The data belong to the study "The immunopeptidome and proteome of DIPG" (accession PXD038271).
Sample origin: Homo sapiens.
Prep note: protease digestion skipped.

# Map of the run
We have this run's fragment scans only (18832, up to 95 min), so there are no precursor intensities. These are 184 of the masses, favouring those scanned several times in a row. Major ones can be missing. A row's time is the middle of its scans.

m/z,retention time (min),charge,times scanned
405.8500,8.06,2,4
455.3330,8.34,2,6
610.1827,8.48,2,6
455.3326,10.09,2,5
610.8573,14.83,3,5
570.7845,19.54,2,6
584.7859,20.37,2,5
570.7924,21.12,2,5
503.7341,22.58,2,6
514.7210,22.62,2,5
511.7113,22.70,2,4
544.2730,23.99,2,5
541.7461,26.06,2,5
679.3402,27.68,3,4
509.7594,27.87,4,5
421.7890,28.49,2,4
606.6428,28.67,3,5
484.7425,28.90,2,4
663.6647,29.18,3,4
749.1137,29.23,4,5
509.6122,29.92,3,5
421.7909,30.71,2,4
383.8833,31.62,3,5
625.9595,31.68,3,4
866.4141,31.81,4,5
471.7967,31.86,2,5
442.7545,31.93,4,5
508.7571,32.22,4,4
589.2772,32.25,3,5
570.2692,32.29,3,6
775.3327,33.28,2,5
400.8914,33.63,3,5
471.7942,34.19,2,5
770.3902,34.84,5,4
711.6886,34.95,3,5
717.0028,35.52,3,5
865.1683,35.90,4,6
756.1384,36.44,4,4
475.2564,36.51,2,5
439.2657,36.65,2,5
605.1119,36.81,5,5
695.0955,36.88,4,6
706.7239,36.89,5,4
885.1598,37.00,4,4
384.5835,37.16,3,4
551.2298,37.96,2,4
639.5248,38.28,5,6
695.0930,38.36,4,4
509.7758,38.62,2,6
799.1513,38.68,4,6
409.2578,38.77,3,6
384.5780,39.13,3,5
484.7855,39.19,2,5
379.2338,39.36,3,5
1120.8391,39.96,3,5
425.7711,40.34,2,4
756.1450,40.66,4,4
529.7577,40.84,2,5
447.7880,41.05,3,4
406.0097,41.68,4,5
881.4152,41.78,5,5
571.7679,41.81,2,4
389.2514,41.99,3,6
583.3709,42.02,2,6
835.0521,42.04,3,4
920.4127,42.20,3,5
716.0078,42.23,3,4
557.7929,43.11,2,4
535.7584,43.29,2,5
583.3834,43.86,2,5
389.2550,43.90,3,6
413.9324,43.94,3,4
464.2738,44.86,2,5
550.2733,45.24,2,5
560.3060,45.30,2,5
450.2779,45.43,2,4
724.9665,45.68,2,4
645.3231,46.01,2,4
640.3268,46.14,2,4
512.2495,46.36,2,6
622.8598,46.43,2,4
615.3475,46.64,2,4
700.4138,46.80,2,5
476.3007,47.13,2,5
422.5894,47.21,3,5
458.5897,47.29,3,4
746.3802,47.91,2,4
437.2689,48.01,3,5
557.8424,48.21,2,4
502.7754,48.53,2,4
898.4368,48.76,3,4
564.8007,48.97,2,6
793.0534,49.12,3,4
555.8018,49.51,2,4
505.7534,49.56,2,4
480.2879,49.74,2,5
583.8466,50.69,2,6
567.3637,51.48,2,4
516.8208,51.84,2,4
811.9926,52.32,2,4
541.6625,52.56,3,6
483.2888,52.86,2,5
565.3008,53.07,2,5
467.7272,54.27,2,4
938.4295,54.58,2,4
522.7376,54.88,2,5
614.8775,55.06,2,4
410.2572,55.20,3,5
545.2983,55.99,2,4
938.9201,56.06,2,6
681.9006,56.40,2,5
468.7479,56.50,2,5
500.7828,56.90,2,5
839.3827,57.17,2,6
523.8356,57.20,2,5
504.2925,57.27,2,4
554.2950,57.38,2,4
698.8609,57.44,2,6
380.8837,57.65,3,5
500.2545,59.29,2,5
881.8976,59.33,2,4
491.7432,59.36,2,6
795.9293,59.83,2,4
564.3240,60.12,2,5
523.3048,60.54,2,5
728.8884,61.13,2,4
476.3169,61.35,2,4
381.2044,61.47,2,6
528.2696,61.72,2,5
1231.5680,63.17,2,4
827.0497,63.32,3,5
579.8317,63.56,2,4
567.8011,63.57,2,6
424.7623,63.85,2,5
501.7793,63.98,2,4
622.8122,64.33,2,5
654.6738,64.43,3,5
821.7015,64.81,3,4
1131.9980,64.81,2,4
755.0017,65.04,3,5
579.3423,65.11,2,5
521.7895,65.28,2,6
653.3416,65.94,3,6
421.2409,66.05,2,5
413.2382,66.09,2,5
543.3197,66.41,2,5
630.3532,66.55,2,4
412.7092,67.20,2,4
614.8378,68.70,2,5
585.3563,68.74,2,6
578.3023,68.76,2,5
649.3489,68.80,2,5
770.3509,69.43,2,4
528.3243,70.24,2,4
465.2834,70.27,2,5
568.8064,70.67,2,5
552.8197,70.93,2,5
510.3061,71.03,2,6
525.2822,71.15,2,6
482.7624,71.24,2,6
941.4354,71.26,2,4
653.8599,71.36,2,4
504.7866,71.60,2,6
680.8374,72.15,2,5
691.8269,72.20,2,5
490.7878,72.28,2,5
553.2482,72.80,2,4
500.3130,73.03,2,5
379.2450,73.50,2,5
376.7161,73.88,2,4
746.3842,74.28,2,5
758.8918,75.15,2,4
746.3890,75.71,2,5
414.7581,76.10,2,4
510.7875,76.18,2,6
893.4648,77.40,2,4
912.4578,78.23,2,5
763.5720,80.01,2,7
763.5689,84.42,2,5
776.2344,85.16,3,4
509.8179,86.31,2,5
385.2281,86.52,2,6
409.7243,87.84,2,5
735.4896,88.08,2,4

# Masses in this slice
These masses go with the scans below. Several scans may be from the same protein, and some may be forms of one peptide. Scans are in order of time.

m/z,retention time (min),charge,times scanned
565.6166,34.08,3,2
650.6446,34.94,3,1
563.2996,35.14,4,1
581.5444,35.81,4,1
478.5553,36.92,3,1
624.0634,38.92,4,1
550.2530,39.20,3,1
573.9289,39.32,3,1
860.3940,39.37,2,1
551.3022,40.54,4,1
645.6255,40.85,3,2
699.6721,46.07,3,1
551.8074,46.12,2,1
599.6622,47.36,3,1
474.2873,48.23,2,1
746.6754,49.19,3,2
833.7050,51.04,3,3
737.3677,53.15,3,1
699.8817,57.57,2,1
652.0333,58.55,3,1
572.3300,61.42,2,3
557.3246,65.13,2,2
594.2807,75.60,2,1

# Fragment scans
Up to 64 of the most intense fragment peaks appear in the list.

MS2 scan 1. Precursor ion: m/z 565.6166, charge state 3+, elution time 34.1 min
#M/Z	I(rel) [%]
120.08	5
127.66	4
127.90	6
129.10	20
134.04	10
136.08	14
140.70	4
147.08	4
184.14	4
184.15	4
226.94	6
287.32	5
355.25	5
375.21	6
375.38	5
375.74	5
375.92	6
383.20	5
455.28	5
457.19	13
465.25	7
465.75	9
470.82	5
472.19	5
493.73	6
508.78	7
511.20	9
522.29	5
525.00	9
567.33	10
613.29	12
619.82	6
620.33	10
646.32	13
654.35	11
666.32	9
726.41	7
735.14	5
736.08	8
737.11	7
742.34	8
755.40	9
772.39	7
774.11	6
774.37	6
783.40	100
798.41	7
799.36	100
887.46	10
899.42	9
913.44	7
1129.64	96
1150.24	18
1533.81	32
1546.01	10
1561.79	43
Rank 1: VVRPDSELGERPPED
Confidence in the match: 99%
Source protein: Reticulocalbin-1 (RCN1, Q15293)
Marked peaks: 134.04 y1, 355.25 b3, 383.20 b7-H2O++, 457.19 y4, 567.33 b5, 613.29 y5, 619.82 b11++, 654.35 b6, 742.34 y6, 755.40 a7, 772.39 b14-H2O++, 783.40 b7, 799.36 y7, 1561.79 b14

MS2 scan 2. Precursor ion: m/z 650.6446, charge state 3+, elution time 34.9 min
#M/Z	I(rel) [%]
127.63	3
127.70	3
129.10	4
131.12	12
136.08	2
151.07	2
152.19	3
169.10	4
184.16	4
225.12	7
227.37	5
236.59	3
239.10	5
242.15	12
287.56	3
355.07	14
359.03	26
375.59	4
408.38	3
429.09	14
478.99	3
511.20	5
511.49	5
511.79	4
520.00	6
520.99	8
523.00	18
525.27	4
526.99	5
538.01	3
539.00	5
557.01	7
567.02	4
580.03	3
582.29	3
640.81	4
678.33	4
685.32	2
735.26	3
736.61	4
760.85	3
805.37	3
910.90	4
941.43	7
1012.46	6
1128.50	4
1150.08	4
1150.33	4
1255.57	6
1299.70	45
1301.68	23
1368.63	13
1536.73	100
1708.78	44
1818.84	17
Rank 1: LQGDPALQDAGDSSRKEY
Confidence in the match: 90%
Source protein: Glycophorin-C (GYPC, P04921)
Marked peaks: 136.08 imm Y, 169.10 internal PA, 225.12 b2-NH3, 242.15 b2, 582.29 b6, 941.43 y8, 1012.46 y9, 1255.57 y11, 1368.63 y12, 1536.73 y14, 1708.78 y16, 1818.84 y17-H2O

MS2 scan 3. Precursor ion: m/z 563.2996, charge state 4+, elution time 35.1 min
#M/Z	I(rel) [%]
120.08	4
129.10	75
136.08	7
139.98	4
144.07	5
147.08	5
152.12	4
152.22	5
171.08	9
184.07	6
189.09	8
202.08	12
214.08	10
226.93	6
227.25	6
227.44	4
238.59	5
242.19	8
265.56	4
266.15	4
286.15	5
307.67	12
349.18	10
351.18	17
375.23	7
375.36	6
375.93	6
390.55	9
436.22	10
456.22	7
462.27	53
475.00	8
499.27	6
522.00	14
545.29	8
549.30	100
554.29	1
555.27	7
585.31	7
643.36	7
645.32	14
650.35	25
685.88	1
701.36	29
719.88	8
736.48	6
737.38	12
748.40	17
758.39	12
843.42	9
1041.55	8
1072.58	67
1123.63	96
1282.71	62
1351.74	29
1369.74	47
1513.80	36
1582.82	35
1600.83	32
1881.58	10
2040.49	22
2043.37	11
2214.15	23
Rank 1: LKSNSDSARLPISSGSTSSSRI
Confidence in the match: 98%
Source protein: Adhesion G-protein coupled receptor G1 (ADGRG1, Q9Y653)
Marked peaks: 171.08 internal ST-H2O, 189.09 internal ST, 202.08 internal SN, 242.19 b2, 266.15 y5-H2O++, 375.23 y3, 390.55 b11+++, 462.27 y4, 549.30 y5, 585.31 b11++, 645.32 b6, 650.35 y6, 737.38 y7, 748.40 b15-H2O++, 1072.58 b10, 1282.71 b12, 1351.74 b13-H2O, 1369.74 b13, 1513.80 b15, 1582.82 b16-H2O, 1600.83 b16

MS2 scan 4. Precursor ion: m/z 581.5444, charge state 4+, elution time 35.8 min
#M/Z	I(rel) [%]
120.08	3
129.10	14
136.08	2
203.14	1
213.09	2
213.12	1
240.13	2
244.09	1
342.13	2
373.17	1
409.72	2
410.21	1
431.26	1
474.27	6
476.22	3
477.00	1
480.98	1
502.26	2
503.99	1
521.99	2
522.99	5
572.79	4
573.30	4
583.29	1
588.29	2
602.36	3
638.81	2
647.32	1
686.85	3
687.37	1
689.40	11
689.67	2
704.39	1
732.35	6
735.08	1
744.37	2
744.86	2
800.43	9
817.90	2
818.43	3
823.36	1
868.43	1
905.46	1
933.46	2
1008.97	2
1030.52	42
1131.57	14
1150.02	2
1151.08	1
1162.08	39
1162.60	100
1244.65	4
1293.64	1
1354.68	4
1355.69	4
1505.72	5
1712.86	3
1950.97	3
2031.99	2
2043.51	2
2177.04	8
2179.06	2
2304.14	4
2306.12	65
Rank 1: KEDSKTFDQLTPDESKERLG
Confidence in the match: 99%
Source protein: Reticulocalbin-1 (RCN1, Q15293)
Marked peaks: 120.08 imm F, 240.13 b2-H2O, 342.13 internal PDE, 373.17 b3, 409.72 y7++, 474.27 y4, 476.22 b8++, 588.29 b5, 602.36 y5, 638.81 b11-NH3++, 647.32 b11++, 686.85 y12++, 689.40 y6, 732.35 y19+++, 744.37 y13++, 800.43 y7-H2O, 817.90 y14++, 818.43 y7, 868.43 y15++, 933.46 y8, 1030.52 y9, 1131.57 y10, 1162.08 precursor++, 1244.65 y11, 1293.64 b11, 1354.68 y12-H2O, 1355.69 y12-NH3, 1505.72 b13, 1950.97 y17, 2177.04 y19-H2O

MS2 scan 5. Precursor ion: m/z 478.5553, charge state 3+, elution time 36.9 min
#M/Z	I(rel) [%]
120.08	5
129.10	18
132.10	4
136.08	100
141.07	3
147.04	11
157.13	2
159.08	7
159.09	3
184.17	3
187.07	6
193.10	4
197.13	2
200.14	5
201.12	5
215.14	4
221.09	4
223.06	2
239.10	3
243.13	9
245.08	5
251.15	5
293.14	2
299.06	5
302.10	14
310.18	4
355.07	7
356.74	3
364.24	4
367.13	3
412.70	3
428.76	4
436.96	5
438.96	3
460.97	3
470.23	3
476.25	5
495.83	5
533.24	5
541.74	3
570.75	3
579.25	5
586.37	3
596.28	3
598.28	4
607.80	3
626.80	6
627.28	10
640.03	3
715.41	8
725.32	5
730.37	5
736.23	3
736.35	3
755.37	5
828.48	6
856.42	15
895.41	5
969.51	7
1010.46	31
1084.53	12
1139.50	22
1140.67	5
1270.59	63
Rank 1: YGEDLTKNHDEL
Confidence in the match: 99%
Source protein: Reticulocalbin-1 (RCN1, Q15293)
Marked peaks: 132.10 y1, 136.08 imm Y, 159.08 internal GE-CO, 187.07 internal GE, 193.10 a2, 197.13 internal LT-H2O, 215.14 internal LT, 221.09 b2, 243.13 y2-H2O, 245.08 internal ED, 302.10 internal GED, 476.25 y8-H2O++, 598.28 y10-H2O++, 626.80 y11-H2O++, 627.28 y5, 755.37 y6, 856.42 y7, 969.51 y8, 1084.53 y9, 1270.59 y11

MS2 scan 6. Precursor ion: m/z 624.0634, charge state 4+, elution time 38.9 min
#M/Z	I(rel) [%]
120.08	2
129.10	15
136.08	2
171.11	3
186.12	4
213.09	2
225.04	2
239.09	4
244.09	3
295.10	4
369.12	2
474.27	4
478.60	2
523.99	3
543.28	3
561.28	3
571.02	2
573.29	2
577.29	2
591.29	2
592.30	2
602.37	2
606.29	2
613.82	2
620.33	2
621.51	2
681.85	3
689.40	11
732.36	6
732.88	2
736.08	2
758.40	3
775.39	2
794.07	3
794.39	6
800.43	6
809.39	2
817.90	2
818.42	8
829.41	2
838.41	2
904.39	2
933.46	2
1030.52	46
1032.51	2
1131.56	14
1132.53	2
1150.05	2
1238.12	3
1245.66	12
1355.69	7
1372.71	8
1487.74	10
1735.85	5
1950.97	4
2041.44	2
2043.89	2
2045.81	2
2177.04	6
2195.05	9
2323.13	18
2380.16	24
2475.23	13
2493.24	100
Relative to scan 4, the neutral mass is about 170.08 Da heavier. Recurring here: scan 4's y4, y5, y6, y8, y9, y10, y14++ and y17. Shifted by that mass, divided by the ion's charge: that scan's b11++ to 732.36 (b13++ here).
Rank 1: LGKEDSKTFDQLTPDESKERLG
Confidence in the match: 99%
Source protein: Reticulocalbin-1 (RCN1, Q15293)
Marked peaks: 120.08 imm F, 171.11 b2, 186.12 internal GK, 213.09 internal PD, 244.09 internal DQ, 474.27 y4, 543.28 b5, 561.28 b10++, 602.37 y5, 613.82 y11-H2O++, 681.85 b12++, 689.40 y6, 732.36 b13++, 758.40 b7, 794.07 y21+++, 794.39 y21+++ M+1, 800.43 y7-H2O, 809.39 y14-NH3++, 817.90 y14++, 829.41 b15-H2O++, 838.41 b15++, 933.46 y8, 1030.52 y9, 1131.56 y10, 1355.69 y12-NH3, 1372.71 y12, 1487.74 y13, 1735.85 y15, 1950.97 y17, 2177.04 y19-H2O, 2195.05 y19, 2323.13 y20, 2380.16 y21, 2493.24 precursor

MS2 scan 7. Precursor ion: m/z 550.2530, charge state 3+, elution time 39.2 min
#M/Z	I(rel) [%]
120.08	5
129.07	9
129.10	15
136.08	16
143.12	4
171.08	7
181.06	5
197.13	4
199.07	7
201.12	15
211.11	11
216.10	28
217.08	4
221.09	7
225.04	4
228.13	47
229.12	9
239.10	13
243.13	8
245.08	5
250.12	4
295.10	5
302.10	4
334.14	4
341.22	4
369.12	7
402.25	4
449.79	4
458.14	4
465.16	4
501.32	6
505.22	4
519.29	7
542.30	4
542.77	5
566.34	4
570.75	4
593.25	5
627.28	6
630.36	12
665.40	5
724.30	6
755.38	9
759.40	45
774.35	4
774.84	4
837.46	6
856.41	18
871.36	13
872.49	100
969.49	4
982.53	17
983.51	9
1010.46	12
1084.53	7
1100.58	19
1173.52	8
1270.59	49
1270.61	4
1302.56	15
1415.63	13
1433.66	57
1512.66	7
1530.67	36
Relative to scan 5, this peptide measures about 215.09 Da heavier. Recurring here: that scan's y5, y6, y7, y8, y9 and y11.
Rank 1: TNYGEDLTKNHDEL
Confidence in the match: 99%
Source protein: Reticulocalbin-1 (RCN1, Q15293)
Marked peaks: 136.08 imm Y, 199.07 b2-NH3, 216.10 b2, 243.13 y2-H2O, 302.10 internal GED, 465.16 internal YGED, 542.77 y9++, 627.28 y5, 755.38 y6, 774.35 y13++, 856.41 y7, 969.49 y8, 1084.53 y9, 1270.59 y11, 1415.63 y12-H2O, 1433.66 y12, 1530.67 y13-NH3

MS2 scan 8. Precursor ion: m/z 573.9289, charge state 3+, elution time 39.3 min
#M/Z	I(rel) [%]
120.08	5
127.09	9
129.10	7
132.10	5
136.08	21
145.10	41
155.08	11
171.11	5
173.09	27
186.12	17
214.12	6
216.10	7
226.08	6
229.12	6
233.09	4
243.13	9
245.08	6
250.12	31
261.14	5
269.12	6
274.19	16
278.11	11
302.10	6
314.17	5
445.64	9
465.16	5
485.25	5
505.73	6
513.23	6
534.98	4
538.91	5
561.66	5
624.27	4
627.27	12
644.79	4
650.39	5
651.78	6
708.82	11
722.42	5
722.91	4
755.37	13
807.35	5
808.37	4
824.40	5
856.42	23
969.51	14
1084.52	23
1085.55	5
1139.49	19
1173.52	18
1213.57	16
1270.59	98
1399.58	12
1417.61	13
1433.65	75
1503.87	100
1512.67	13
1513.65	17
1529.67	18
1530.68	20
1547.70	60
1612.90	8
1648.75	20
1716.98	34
Against scan 7, the neutral mass is about 71.03 Da heavier. Shared peaks include scan 7's y5, y6, y7, y8, y9, y11 and y12.
Rank 1: ATNYGEDLTKNHDEL
Confidence in the match: 99%
Source protein: Reticulocalbin-1 (RCN1, Q15293)
Marked peaks: 132.10 y1, 136.08 imm Y, 145.10 a2, 155.08 b2-H2O, 173.09 b2, 216.10 internal TN, 229.12 internal DL, 243.13 y2-H2O, 245.08 internal ED, 250.12 internal NY-CO, 261.14 y2, 269.12 b3-H2O, 278.11 internal NY, 302.10 internal GED, 465.16 internal YGED, 485.25 y8++, 513.23 y4, 627.27 y5, 708.82 y12-NH3++, 755.37 y6, 856.42 y7, 969.51 y8, 1084.52 y9, 1213.57 y10, 1270.59 y11, 1433.65 y12, 1529.67 y13-H2O, 1530.68 y13-NH3, 1547.70 y13, 1648.75 y14

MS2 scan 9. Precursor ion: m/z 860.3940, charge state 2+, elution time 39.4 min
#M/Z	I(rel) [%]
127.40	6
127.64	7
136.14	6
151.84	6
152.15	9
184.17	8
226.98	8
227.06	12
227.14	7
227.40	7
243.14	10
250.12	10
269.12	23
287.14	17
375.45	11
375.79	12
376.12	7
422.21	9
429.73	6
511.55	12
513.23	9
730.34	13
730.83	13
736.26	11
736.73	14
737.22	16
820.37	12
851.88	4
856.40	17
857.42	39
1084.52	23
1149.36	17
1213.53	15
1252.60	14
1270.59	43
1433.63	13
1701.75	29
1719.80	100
Same neutral mass as scan 8, at another charge and at about the same time. Recurring here: that scan's y4, y7, y9, y11 and y12.
Rank 1: ATNYGEDLTKNHDEL
Confidence in the match: 90%
Source protein: Reticulocalbin-1 (RCN1, Q15293)
Marked peaks: 243.14 y2-H2O, 269.12 b3-H2O, 287.14 b3, 513.23 y4, 730.34 b13++, 851.88 precursor-NH3++, 856.40 y7, 1084.52 y9, 1252.60 y11-H2O, 1270.59 y11, 1433.63 y12

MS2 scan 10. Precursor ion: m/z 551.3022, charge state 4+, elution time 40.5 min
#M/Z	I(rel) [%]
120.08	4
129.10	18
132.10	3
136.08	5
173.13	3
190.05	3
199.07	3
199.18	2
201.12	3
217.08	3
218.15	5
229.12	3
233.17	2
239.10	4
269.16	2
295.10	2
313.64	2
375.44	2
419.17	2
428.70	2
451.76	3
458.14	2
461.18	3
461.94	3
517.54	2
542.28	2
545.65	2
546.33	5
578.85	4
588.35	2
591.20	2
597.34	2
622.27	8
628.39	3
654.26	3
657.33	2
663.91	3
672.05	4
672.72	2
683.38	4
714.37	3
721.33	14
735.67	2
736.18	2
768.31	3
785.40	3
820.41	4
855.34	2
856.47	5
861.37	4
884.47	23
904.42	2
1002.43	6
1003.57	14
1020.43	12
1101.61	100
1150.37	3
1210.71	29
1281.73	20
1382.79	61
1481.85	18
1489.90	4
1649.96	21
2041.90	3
Rank 1: [+42.0106]-M[+15.9949]ERFVVTAPPARNRSKTAL
Confidence in the match: 90%
Source protein: CGG triplet repeat-binding protein 1 (CGGBP1, Q9UFW8)
Marked peaks: 120.08 imm F, 132.10 y1, 190.05 b1, 597.34 y11-NH3++, 622.27 b4, 683.38 y13-NH3++, 721.33 b5, 820.41 b6, 904.42 b7-NH3, 1210.71 y11, 1281.73 y12, 1382.79 y13, 1481.85 y14

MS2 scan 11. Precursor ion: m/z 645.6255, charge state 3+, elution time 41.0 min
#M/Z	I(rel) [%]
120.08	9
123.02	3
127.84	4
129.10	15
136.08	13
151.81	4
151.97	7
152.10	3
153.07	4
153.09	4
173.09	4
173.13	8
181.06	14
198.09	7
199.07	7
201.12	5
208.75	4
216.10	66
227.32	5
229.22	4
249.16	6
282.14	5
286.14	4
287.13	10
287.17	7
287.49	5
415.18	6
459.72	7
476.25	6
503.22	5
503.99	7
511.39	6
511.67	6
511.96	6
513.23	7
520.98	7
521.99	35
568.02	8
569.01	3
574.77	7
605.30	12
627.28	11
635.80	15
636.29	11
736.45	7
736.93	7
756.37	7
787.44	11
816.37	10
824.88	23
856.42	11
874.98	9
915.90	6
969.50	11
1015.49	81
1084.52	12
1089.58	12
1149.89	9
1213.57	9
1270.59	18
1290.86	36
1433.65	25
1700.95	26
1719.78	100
Compared with scan 9, this peptide measures about 215.08 Da heavier. Shared peaks include that scan's y4, y7, y9, y11 and y12.
Rank 1: SQATNYGEDLTKNHDEL
Confidence in the match: 99%
Source protein: Reticulocalbin-1 (RCN1, Q15293)
Marked peaks: 136.08 imm Y, 173.09 internal AT, 198.09 b2-H2O, 199.07 b2-NH3, 216.10 b2, 287.13 b3, 415.18 internal GEDL, 476.25 y8-H2O++, 513.23 y4, 627.28 y5, 635.80 y11++, 816.37 y14-NH3++, 824.88 y14++, 856.42 y7, 915.90 y16-NH3++, 969.50 y8, 1084.52 y9, 1213.57 y10, 1270.59 y11, 1433.65 y12, 1719.78 y15

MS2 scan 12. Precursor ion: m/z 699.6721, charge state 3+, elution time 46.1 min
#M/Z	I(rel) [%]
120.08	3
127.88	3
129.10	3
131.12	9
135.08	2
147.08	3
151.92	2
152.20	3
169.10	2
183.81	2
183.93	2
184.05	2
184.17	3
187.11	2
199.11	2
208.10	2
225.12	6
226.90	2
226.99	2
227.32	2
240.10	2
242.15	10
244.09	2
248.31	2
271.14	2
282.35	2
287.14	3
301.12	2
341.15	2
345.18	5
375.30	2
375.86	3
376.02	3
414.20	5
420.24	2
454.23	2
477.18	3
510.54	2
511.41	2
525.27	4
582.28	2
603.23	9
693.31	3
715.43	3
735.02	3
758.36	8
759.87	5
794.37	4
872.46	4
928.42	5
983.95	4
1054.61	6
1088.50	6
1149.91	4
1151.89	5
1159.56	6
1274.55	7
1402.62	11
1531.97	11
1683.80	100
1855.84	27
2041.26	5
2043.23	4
Relative to scan 2, this peptide measures about 147.08 Da heavier. Shared peaks include that scan's b2 and b6. Moved by the same mass: that scan's y8 to 1088.50 (y9 here), y9 to 1159.56 (y10 here), y14 to 1683.80 (y15 here), y16 to 1855.84 (y17 here).
Rank 1: LQGDPALQDAGDSSRKEYF
Confidence in the match: 90%
Source protein: Glycophorin-C (GYPC, P04921)
Marked peaks: 120.08 imm F, 169.10 internal PA, 225.12 b2-NH3, 242.15 b2, 244.09 internal QD, 301.12 internal QGD, 341.15 internal GDPA, 414.20 b4, 525.27 internal PALQD, 582.28 b6, 693.31 y12-NH3++, 758.36 y13++, 928.42 y17++, 983.95 y18-NH3++, 1088.50 y9, 1159.56 y10, 1274.55 y11, 1402.62 y12, 1683.80 y15, 1855.84 y17

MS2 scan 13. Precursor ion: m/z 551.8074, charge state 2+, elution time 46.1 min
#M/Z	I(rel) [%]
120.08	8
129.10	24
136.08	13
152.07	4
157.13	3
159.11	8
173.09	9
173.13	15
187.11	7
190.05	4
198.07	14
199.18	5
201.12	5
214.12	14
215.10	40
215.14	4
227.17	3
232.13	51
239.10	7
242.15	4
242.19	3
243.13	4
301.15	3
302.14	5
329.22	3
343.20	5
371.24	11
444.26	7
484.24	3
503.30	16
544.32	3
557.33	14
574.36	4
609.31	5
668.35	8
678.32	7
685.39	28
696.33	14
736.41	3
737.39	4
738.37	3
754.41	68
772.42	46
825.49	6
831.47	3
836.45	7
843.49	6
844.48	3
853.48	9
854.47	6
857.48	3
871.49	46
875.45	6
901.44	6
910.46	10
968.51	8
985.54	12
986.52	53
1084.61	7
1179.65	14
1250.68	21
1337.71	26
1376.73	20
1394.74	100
Rank 1: KLSDLQSVNV
Confidence in the match: 99%
Source protein: Nischarin (NISCH, Q9Y2I1)
Marked peaks: 214.12 y2-H2O, 215.10 y2-NH3, 232.13 y2, 242.19 b2, 301.15 internal SVN, 329.22 b3, 343.20 b6++, 557.33 b5, 668.35 b6-NH3, 685.39 b6, 754.41 b7-H2O, 772.42 b7, 843.49 a8, 853.48 b8-H2O, 854.47 b8-NH3, 871.49 b8, 968.51 b9-NH3, 985.54 b9
Looks chimeric with: STRTYSLGSALRPSTSRSLY (4+), giving 696.33 b6, 910.46 y8, 1179.65 y10, 1250.68 y11, 1337.71 y12, 1394.74 y13

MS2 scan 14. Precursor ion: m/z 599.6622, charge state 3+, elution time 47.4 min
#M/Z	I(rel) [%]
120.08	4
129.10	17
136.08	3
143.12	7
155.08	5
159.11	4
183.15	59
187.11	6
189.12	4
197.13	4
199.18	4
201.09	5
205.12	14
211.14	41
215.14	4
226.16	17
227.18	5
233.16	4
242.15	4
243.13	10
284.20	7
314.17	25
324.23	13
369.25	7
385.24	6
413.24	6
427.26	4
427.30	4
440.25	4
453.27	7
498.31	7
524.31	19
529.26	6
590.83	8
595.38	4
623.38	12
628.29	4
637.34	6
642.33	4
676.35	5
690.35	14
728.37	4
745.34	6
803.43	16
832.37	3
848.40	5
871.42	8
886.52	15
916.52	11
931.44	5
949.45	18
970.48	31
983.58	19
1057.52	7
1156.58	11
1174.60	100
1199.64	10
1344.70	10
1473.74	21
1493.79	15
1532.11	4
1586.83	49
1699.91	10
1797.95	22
Rank 1: PLLEAVPKTGDEKDVSV
Confidence in the match: 99%
Source protein: Hsp90 co-chaperone Cdc37 (CDC37, Q16543)
Marked peaks: 183.15 a2, 187.11 y2-H2O, 197.13 internal VP, 199.18 internal LL-CO, 201.09 internal EA, 205.12 y2, 211.14 b2, 215.14 internal LE-CO, 226.16 internal PK, 227.18 internal LL, 243.13 internal LE, 314.17 internal LEA, 324.23 b3, 413.24 internal LEAV, 427.26 internal LLEA, 453.27 b4, 524.31 b5, 595.38 a6, 623.38 b6, 628.29 internal PKTGDE, 637.34 y12++, 676.35 y6, 728.37 y14-H2O++, 848.40 y8, 931.44 y9-H2O, 949.45 y9, 1156.58 y11-H2O, 1174.60 y11, 1344.70 y13, 1473.74 y14, 1493.79 b14, 1586.83 y15, 1699.91 y16

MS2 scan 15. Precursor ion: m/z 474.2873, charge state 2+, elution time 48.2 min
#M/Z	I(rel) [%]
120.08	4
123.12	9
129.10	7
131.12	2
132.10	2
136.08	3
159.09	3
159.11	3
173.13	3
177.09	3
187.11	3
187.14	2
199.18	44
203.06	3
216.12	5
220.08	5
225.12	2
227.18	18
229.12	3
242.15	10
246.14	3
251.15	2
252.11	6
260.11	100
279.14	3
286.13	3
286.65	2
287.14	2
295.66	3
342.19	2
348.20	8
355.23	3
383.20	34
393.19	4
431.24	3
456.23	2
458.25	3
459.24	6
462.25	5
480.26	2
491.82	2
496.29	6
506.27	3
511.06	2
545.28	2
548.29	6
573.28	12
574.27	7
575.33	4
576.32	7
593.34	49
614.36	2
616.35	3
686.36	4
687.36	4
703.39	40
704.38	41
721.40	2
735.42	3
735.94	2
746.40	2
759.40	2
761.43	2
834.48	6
Rank 1: LLQPIHNL
Confidence in the match: 50%
Runners-up: ILQPIHNL (50%)
The I/L forms fit the peaks equally well.
Source protein: Catechol O-methyltransferase (COMT, P21964) (or a close relative)
Marked peaks (first sequence): 132.10 y1, 199.18 a2, 227.18 b2, 229.12 y2-NH3, 242.15 internal LQ, 246.14 y2, 251.15 internal IH, 252.11 internal HN, 348.20 internal PIH, 355.23 b3, 383.20 y3, 462.25 internal PIHN, 496.29 y4, 576.32 y5-NH3, 593.34 y5, 704.38 y6-NH3, 721.40 y6, 834.48 y7

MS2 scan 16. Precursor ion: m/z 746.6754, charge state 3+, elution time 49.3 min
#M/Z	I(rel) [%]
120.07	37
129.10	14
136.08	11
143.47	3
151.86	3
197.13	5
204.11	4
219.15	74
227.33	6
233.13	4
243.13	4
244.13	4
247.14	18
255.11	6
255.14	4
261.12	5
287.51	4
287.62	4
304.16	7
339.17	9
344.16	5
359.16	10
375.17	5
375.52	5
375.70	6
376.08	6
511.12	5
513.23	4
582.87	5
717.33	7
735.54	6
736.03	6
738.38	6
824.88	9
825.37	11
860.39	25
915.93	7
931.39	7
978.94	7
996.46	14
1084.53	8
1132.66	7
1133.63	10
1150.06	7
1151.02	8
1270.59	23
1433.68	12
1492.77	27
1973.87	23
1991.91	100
Compared with scan 11, this peptide measures about 303.15 Da heavier. Recurring here: scan 11's y4, y9, y11, y12 and y14++.
Rank 1: FVGSQATNYGEDLTKNHDEL
Confidence in the match: 90%
Source protein: Reticulocalbin-1 (RCN1, Q15293)
Marked peaks: 136.08 imm Y, 219.15 a2, 243.13 y2-H2O, 247.14 b2, 304.16 b3, 344.16 internal GSQA, 513.23 y4, 717.33 y12++, 824.88 y14++, 860.39 y15++, 996.46 y18++, 1084.53 y9, 1270.59 y11, 1433.68 y12, 1973.87 y18-H2O, 1991.91 y18

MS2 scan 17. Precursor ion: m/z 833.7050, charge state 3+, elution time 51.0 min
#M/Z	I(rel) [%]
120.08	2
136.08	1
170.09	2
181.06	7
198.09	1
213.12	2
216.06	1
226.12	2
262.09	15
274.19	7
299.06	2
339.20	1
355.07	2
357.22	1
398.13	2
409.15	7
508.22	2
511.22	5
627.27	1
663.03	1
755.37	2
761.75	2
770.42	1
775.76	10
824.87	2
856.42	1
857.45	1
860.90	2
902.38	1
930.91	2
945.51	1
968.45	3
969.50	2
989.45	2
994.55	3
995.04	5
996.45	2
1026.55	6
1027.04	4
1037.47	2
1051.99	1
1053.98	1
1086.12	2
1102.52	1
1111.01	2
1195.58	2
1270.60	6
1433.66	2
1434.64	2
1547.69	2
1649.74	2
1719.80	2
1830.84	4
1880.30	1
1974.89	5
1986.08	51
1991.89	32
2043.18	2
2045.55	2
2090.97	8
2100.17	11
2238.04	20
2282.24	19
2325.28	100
Compared with scan 16, this peptide measures about 261.09 Da heavier. Recurring here: scan 16's y11, y12, y14++, y18 and y18++. Shifted by that mass: that scan's b2 to 508.22 (b4 here).
Rank 1: NM[+15.9949]FVGSQATNYGEDLTKNHDEL
Confidence in the match: 99%
Source protein: Reticulocalbin-1 (RCN1, Q15293)
Marked peaks: 120.08 imm F, 136.08 imm Y, 198.09 b2-CH4SO, 262.09 b2, 409.15 b3, 508.22 b4, 627.27 y5, 755.37 y6, 824.87 y14++, 856.42 y7, 969.50 y8, 996.45 y18++, 1037.47 y19-NH3++, 1053.98 b19-NH3++, 1111.01 y20-NH3++, 1270.60 y11, 1433.66 y12, 1547.69 y13, 1719.80 y15, 1830.84 y16-NH3, 1974.89 y18-NH3, 1991.89 y18, 2090.97 y19, 2238.04 y20

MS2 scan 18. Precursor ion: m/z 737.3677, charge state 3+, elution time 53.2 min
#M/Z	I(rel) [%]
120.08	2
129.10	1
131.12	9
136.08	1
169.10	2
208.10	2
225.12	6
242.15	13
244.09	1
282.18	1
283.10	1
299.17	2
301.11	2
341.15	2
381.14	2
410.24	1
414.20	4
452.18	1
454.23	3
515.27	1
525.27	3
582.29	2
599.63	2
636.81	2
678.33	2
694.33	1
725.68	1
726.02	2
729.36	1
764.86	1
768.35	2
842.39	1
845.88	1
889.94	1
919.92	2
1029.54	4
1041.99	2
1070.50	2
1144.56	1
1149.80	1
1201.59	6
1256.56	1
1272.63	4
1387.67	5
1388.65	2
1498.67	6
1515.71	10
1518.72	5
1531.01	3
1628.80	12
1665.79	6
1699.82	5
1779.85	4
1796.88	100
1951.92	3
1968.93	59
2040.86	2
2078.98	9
Compared with scan 12, this peptide measures about 113.09 Da heavier. Shared peaks include that scan's b2, b4 and b6. Moved by the same mass: that scan's y9 to 1201.59 (y10 here), y10 to 1272.63 (y11 here), y12 to 1515.71 (y13 here), y15 to 1796.88 (y16 here), y17 to 1968.93 (y18 here).
Rank 1: LQGDPALQDAGDSSRKEYFI
Confidence in the match: 99%
Source protein: Glycophorin-C (GYPC, P04921)
Marked peaks: 120.08 imm F, 136.08 imm Y, 169.10 internal PA, 225.12 b2-NH3, 242.15 b2, 244.09 internal QD, 282.18 internal PAL, 299.17 b3, 301.11 internal QGD, 341.15 internal GDPA, 410.24 internal PALQ, 414.20 b4, 515.27 y8++, 525.27 internal PALQD, 582.29 b6, 636.81 y11++, 694.33 y12++, 889.94 y16-H2O++, 1029.54 y8, 1144.56 y9, 1201.59 y10, 1272.63 y11, 1498.67 y13-NH3, 1515.71 y13, 1628.80 y14, 1699.82 y15, 1779.85 y16-NH3, 1796.88 y16, 1951.92 y18-NH3, 1968.93 y18, 2078.98 b19

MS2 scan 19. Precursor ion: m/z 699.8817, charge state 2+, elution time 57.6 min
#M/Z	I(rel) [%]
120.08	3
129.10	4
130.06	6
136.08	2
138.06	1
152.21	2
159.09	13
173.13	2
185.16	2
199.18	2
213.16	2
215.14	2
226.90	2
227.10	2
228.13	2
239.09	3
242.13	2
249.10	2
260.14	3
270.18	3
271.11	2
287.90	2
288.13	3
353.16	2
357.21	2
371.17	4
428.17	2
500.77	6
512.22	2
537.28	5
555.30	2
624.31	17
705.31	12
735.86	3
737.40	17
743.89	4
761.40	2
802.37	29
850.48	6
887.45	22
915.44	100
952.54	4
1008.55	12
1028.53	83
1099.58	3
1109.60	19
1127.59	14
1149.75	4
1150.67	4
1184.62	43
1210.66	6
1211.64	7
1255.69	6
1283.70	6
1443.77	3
Rank 1: [-17.0265]-QHARNDPLLVGVP
Confidence in the match: 99%
Source protein: Guanine nucleotide-binding protein G(I)/G(S)/G(O) subunit gamma-7 (GNG7, O60262)
Marked peaks: 185.16 internal LV-CO, 213.16 internal LV, 215.14 y2, 249.10 b2, 270.18 internal LVG, 353.16 b6++, 555.30 b10-H2O++, 705.31 b6, 802.37 b7, 887.45 a8, 915.44 b8, 1028.53 b9, 1109.60 b10-H2O, 1127.59 b10, 1150.67 y11, 1184.62 b11, 1255.69 a12, 1283.70 b12
Looks chimeric with: WTTGTIISSQRF (2+), giving 537.28 y4, 624.31 y5, 737.40 y6, 850.48 y7, 1008.55 y9

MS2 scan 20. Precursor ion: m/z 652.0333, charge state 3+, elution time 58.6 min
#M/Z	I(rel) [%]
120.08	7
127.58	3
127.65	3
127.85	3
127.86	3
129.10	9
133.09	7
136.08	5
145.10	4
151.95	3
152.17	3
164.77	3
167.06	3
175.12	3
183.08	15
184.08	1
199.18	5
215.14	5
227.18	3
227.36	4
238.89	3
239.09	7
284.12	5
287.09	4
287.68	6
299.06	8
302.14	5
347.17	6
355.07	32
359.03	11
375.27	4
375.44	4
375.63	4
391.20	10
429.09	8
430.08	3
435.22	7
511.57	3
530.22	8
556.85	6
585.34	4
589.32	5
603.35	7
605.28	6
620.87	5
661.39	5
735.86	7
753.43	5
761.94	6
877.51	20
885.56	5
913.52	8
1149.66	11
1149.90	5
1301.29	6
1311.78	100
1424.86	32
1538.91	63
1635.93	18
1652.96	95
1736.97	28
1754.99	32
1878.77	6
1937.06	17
Rank 1: [+42.0106]-SATNNIAQARKLVEQLR
Confidence in the match: 99%
Source protein: Guanine nucleotide-binding protein G(I)/G(S)/G(O) subunit gamma-7 (GNG7, O60262)
Marked peaks: 175.12 y1, 183.08 b2-H2O, 284.12 b3-H2O, 302.14 b3, 530.22 b5, 556.85 y9++, 585.34 y15+++, 620.87 y10++, 877.51 y15++, 885.56 y7, 1311.78 y11, 1424.86 y12, 1538.91 y13, 1635.93 y14-NH3, 1652.96 y14, 1736.97 y15-NH3

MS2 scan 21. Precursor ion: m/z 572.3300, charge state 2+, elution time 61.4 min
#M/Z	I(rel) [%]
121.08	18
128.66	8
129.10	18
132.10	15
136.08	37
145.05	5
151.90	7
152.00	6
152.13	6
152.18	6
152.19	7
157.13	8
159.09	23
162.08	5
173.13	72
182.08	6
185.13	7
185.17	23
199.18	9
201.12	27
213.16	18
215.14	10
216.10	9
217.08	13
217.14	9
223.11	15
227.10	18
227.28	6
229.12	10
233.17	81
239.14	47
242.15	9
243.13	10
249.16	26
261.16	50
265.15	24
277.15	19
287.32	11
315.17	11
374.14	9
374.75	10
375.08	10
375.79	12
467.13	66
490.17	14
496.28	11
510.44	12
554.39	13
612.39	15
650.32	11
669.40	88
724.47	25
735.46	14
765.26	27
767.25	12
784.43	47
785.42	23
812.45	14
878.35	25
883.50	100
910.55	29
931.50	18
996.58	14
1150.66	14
Rank 1: FLVDGPRVQL
Confidence in the match: 99%
Source protein: Zinc finger SWIM domain-containing protein 1 (ZSWIM1, Q9BR11)
Marked peaks: 132.10 y1, 233.17 a2, 242.15 y2-H2O, 243.13 y2-NH3, 261.16 b2, 612.39 y5, 669.40 y6, 784.43 y7, 785.42 b7, 883.50 y8, 996.58 y9

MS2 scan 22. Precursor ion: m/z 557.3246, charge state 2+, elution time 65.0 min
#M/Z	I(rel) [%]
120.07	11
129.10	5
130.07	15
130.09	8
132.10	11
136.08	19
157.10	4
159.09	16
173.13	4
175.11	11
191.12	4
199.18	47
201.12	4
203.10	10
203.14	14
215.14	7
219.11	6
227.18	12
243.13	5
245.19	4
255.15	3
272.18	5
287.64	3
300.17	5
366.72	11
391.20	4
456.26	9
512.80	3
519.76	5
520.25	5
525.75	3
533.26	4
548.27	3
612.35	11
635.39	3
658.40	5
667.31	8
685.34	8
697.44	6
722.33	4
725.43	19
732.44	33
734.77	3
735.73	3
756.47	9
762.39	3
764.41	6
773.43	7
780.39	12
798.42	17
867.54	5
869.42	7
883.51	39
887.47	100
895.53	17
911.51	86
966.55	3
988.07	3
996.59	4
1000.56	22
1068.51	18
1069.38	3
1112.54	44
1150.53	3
Rank 1: LLNDRIWLA
Confidence in the match: 99%
Source protein: Zinc finger SWIM domain-containing protein 1 (ZSWIM1, Q9BR11)
Marked peaks: 159.09 imm W, 199.18 a2, 203.14 y2, 227.18 b2, 272.18 internal IW-CO, 300.17 internal IW, 456.26 b7++, 512.80 b8++, 612.35 b5, 658.40 y5, 697.44 a6, 725.43 b6, 773.43 y6, 883.51 a7, 887.47 y7, 911.51 b7, 1000.56 y8

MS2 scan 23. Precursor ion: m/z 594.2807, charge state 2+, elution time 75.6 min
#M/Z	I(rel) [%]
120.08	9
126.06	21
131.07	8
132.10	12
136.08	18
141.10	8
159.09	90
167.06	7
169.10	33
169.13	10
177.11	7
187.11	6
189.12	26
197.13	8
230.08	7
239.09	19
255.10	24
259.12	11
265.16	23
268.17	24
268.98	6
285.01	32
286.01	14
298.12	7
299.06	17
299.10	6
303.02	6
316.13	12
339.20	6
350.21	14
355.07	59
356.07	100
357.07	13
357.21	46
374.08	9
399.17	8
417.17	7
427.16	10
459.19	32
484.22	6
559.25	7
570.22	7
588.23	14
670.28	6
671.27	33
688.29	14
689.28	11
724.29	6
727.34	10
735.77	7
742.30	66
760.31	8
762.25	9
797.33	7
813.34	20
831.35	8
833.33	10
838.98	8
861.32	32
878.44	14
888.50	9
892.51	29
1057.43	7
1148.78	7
Rank 1: [+42.0106]-TEWETAAPAVA
Confidence in the match: 99%
Source protein: Small ribosomal subunit protein uS7 (RPS5, P46782)
Marked peaks: 159.09 imm W, 189.12 y2, 255.10 b2-H2O, 268.17 internal PAV, 339.20 y4-H2O, 357.21 y4, 459.19 b3, 570.22 b4-H2O, 588.23 b4, 671.27 b5-H2O, 689.28 b5, 742.30 b6-H2O, 760.31 b6, 813.34 b7-H2O, 831.35 b7

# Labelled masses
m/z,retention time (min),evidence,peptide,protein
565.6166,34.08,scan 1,VVRPDSELGERPPED,RCN1
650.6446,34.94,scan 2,LQGDPALQDAGDSSRKEY,GYPC
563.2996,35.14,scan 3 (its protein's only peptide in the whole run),LKSNSDSARLPISSGSTSSSRI,ADGRG1 (rests on one peptide)
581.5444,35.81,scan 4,KEDSKTFDQLTPDESKERLG,RCN1
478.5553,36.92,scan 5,YGEDLTKNHDEL,RCN1
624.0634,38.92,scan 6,LGKEDSKTFDQLTPDESKERLG,RCN1
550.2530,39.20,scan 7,TNYGEDLTKNHDEL,RCN1
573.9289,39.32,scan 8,ATNYGEDLTKNHDEL,RCN1
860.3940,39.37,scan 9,ATNYGEDLTKNHDEL,RCN1
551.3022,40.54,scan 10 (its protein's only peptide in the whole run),[+42.0106]-M[+15.9949]ERFVVTAPPARNRSKTAL,CGGBP1 (rests on one peptide)
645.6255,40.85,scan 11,SQATNYGEDLTKNHDEL,RCN1
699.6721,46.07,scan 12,LQGDPALQDAGDSSRKEYF,GYPC
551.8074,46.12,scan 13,KLSDLQSVNV,NISCH
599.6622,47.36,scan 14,PLLEAVPKTGDEKDVSV,CDC37
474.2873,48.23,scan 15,LLQPIHNL (I or L uncertain),COMT (or a close relative)
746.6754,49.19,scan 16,FVGSQATNYGEDLTKNHDEL,RCN1
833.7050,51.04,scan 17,NM[+15.9949]FVGSQATNYGEDLTKNHDEL,RCN1
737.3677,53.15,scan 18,LQGDPALQDAGDSSRKEYFI,GYPC
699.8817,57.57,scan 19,[-17.0265]-QHARNDPLLVGVP,GNG7
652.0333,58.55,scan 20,[+42.0106]-SATNNIAQARKLVEQLR,GNG7
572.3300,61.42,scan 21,FLVDGPRVQL,ZSWIM1
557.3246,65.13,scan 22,LLNDRIWLA,ZSWIM1
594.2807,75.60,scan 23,[+42.0106]-TEWETAAPAVA,RPS5

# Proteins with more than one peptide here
- Scans 1, 4, 5, 6, 7, 8, 9, 11, 16 and 17: 9 peptides of Reticulocalbin-1 (RCN1, Q15293). These scans cover residues 38-52, 64-85 and 310-331 of its 331 residues.
- Scans 2, 12 and 18: 3 peptides of Glycophorin-C (GYPC, P04921). These scans cover residues 109-128 of its 128 residues.
- Scans 19 and 20: 2 peptides of Guanine nucleotide-binding protein G(I)/G(S)/G(O) subunit gamma-7 (GNG7, O60262). These scans cover residues 2-18 and 41-53 of its 68 residues.
- Scans 21 and 22: 2 peptides of Zinc finger SWIM domain-containing protein 1 (ZSWIM1, Q9BR11). These scans cover residues 95-104 and 234-242 of its 485 residues.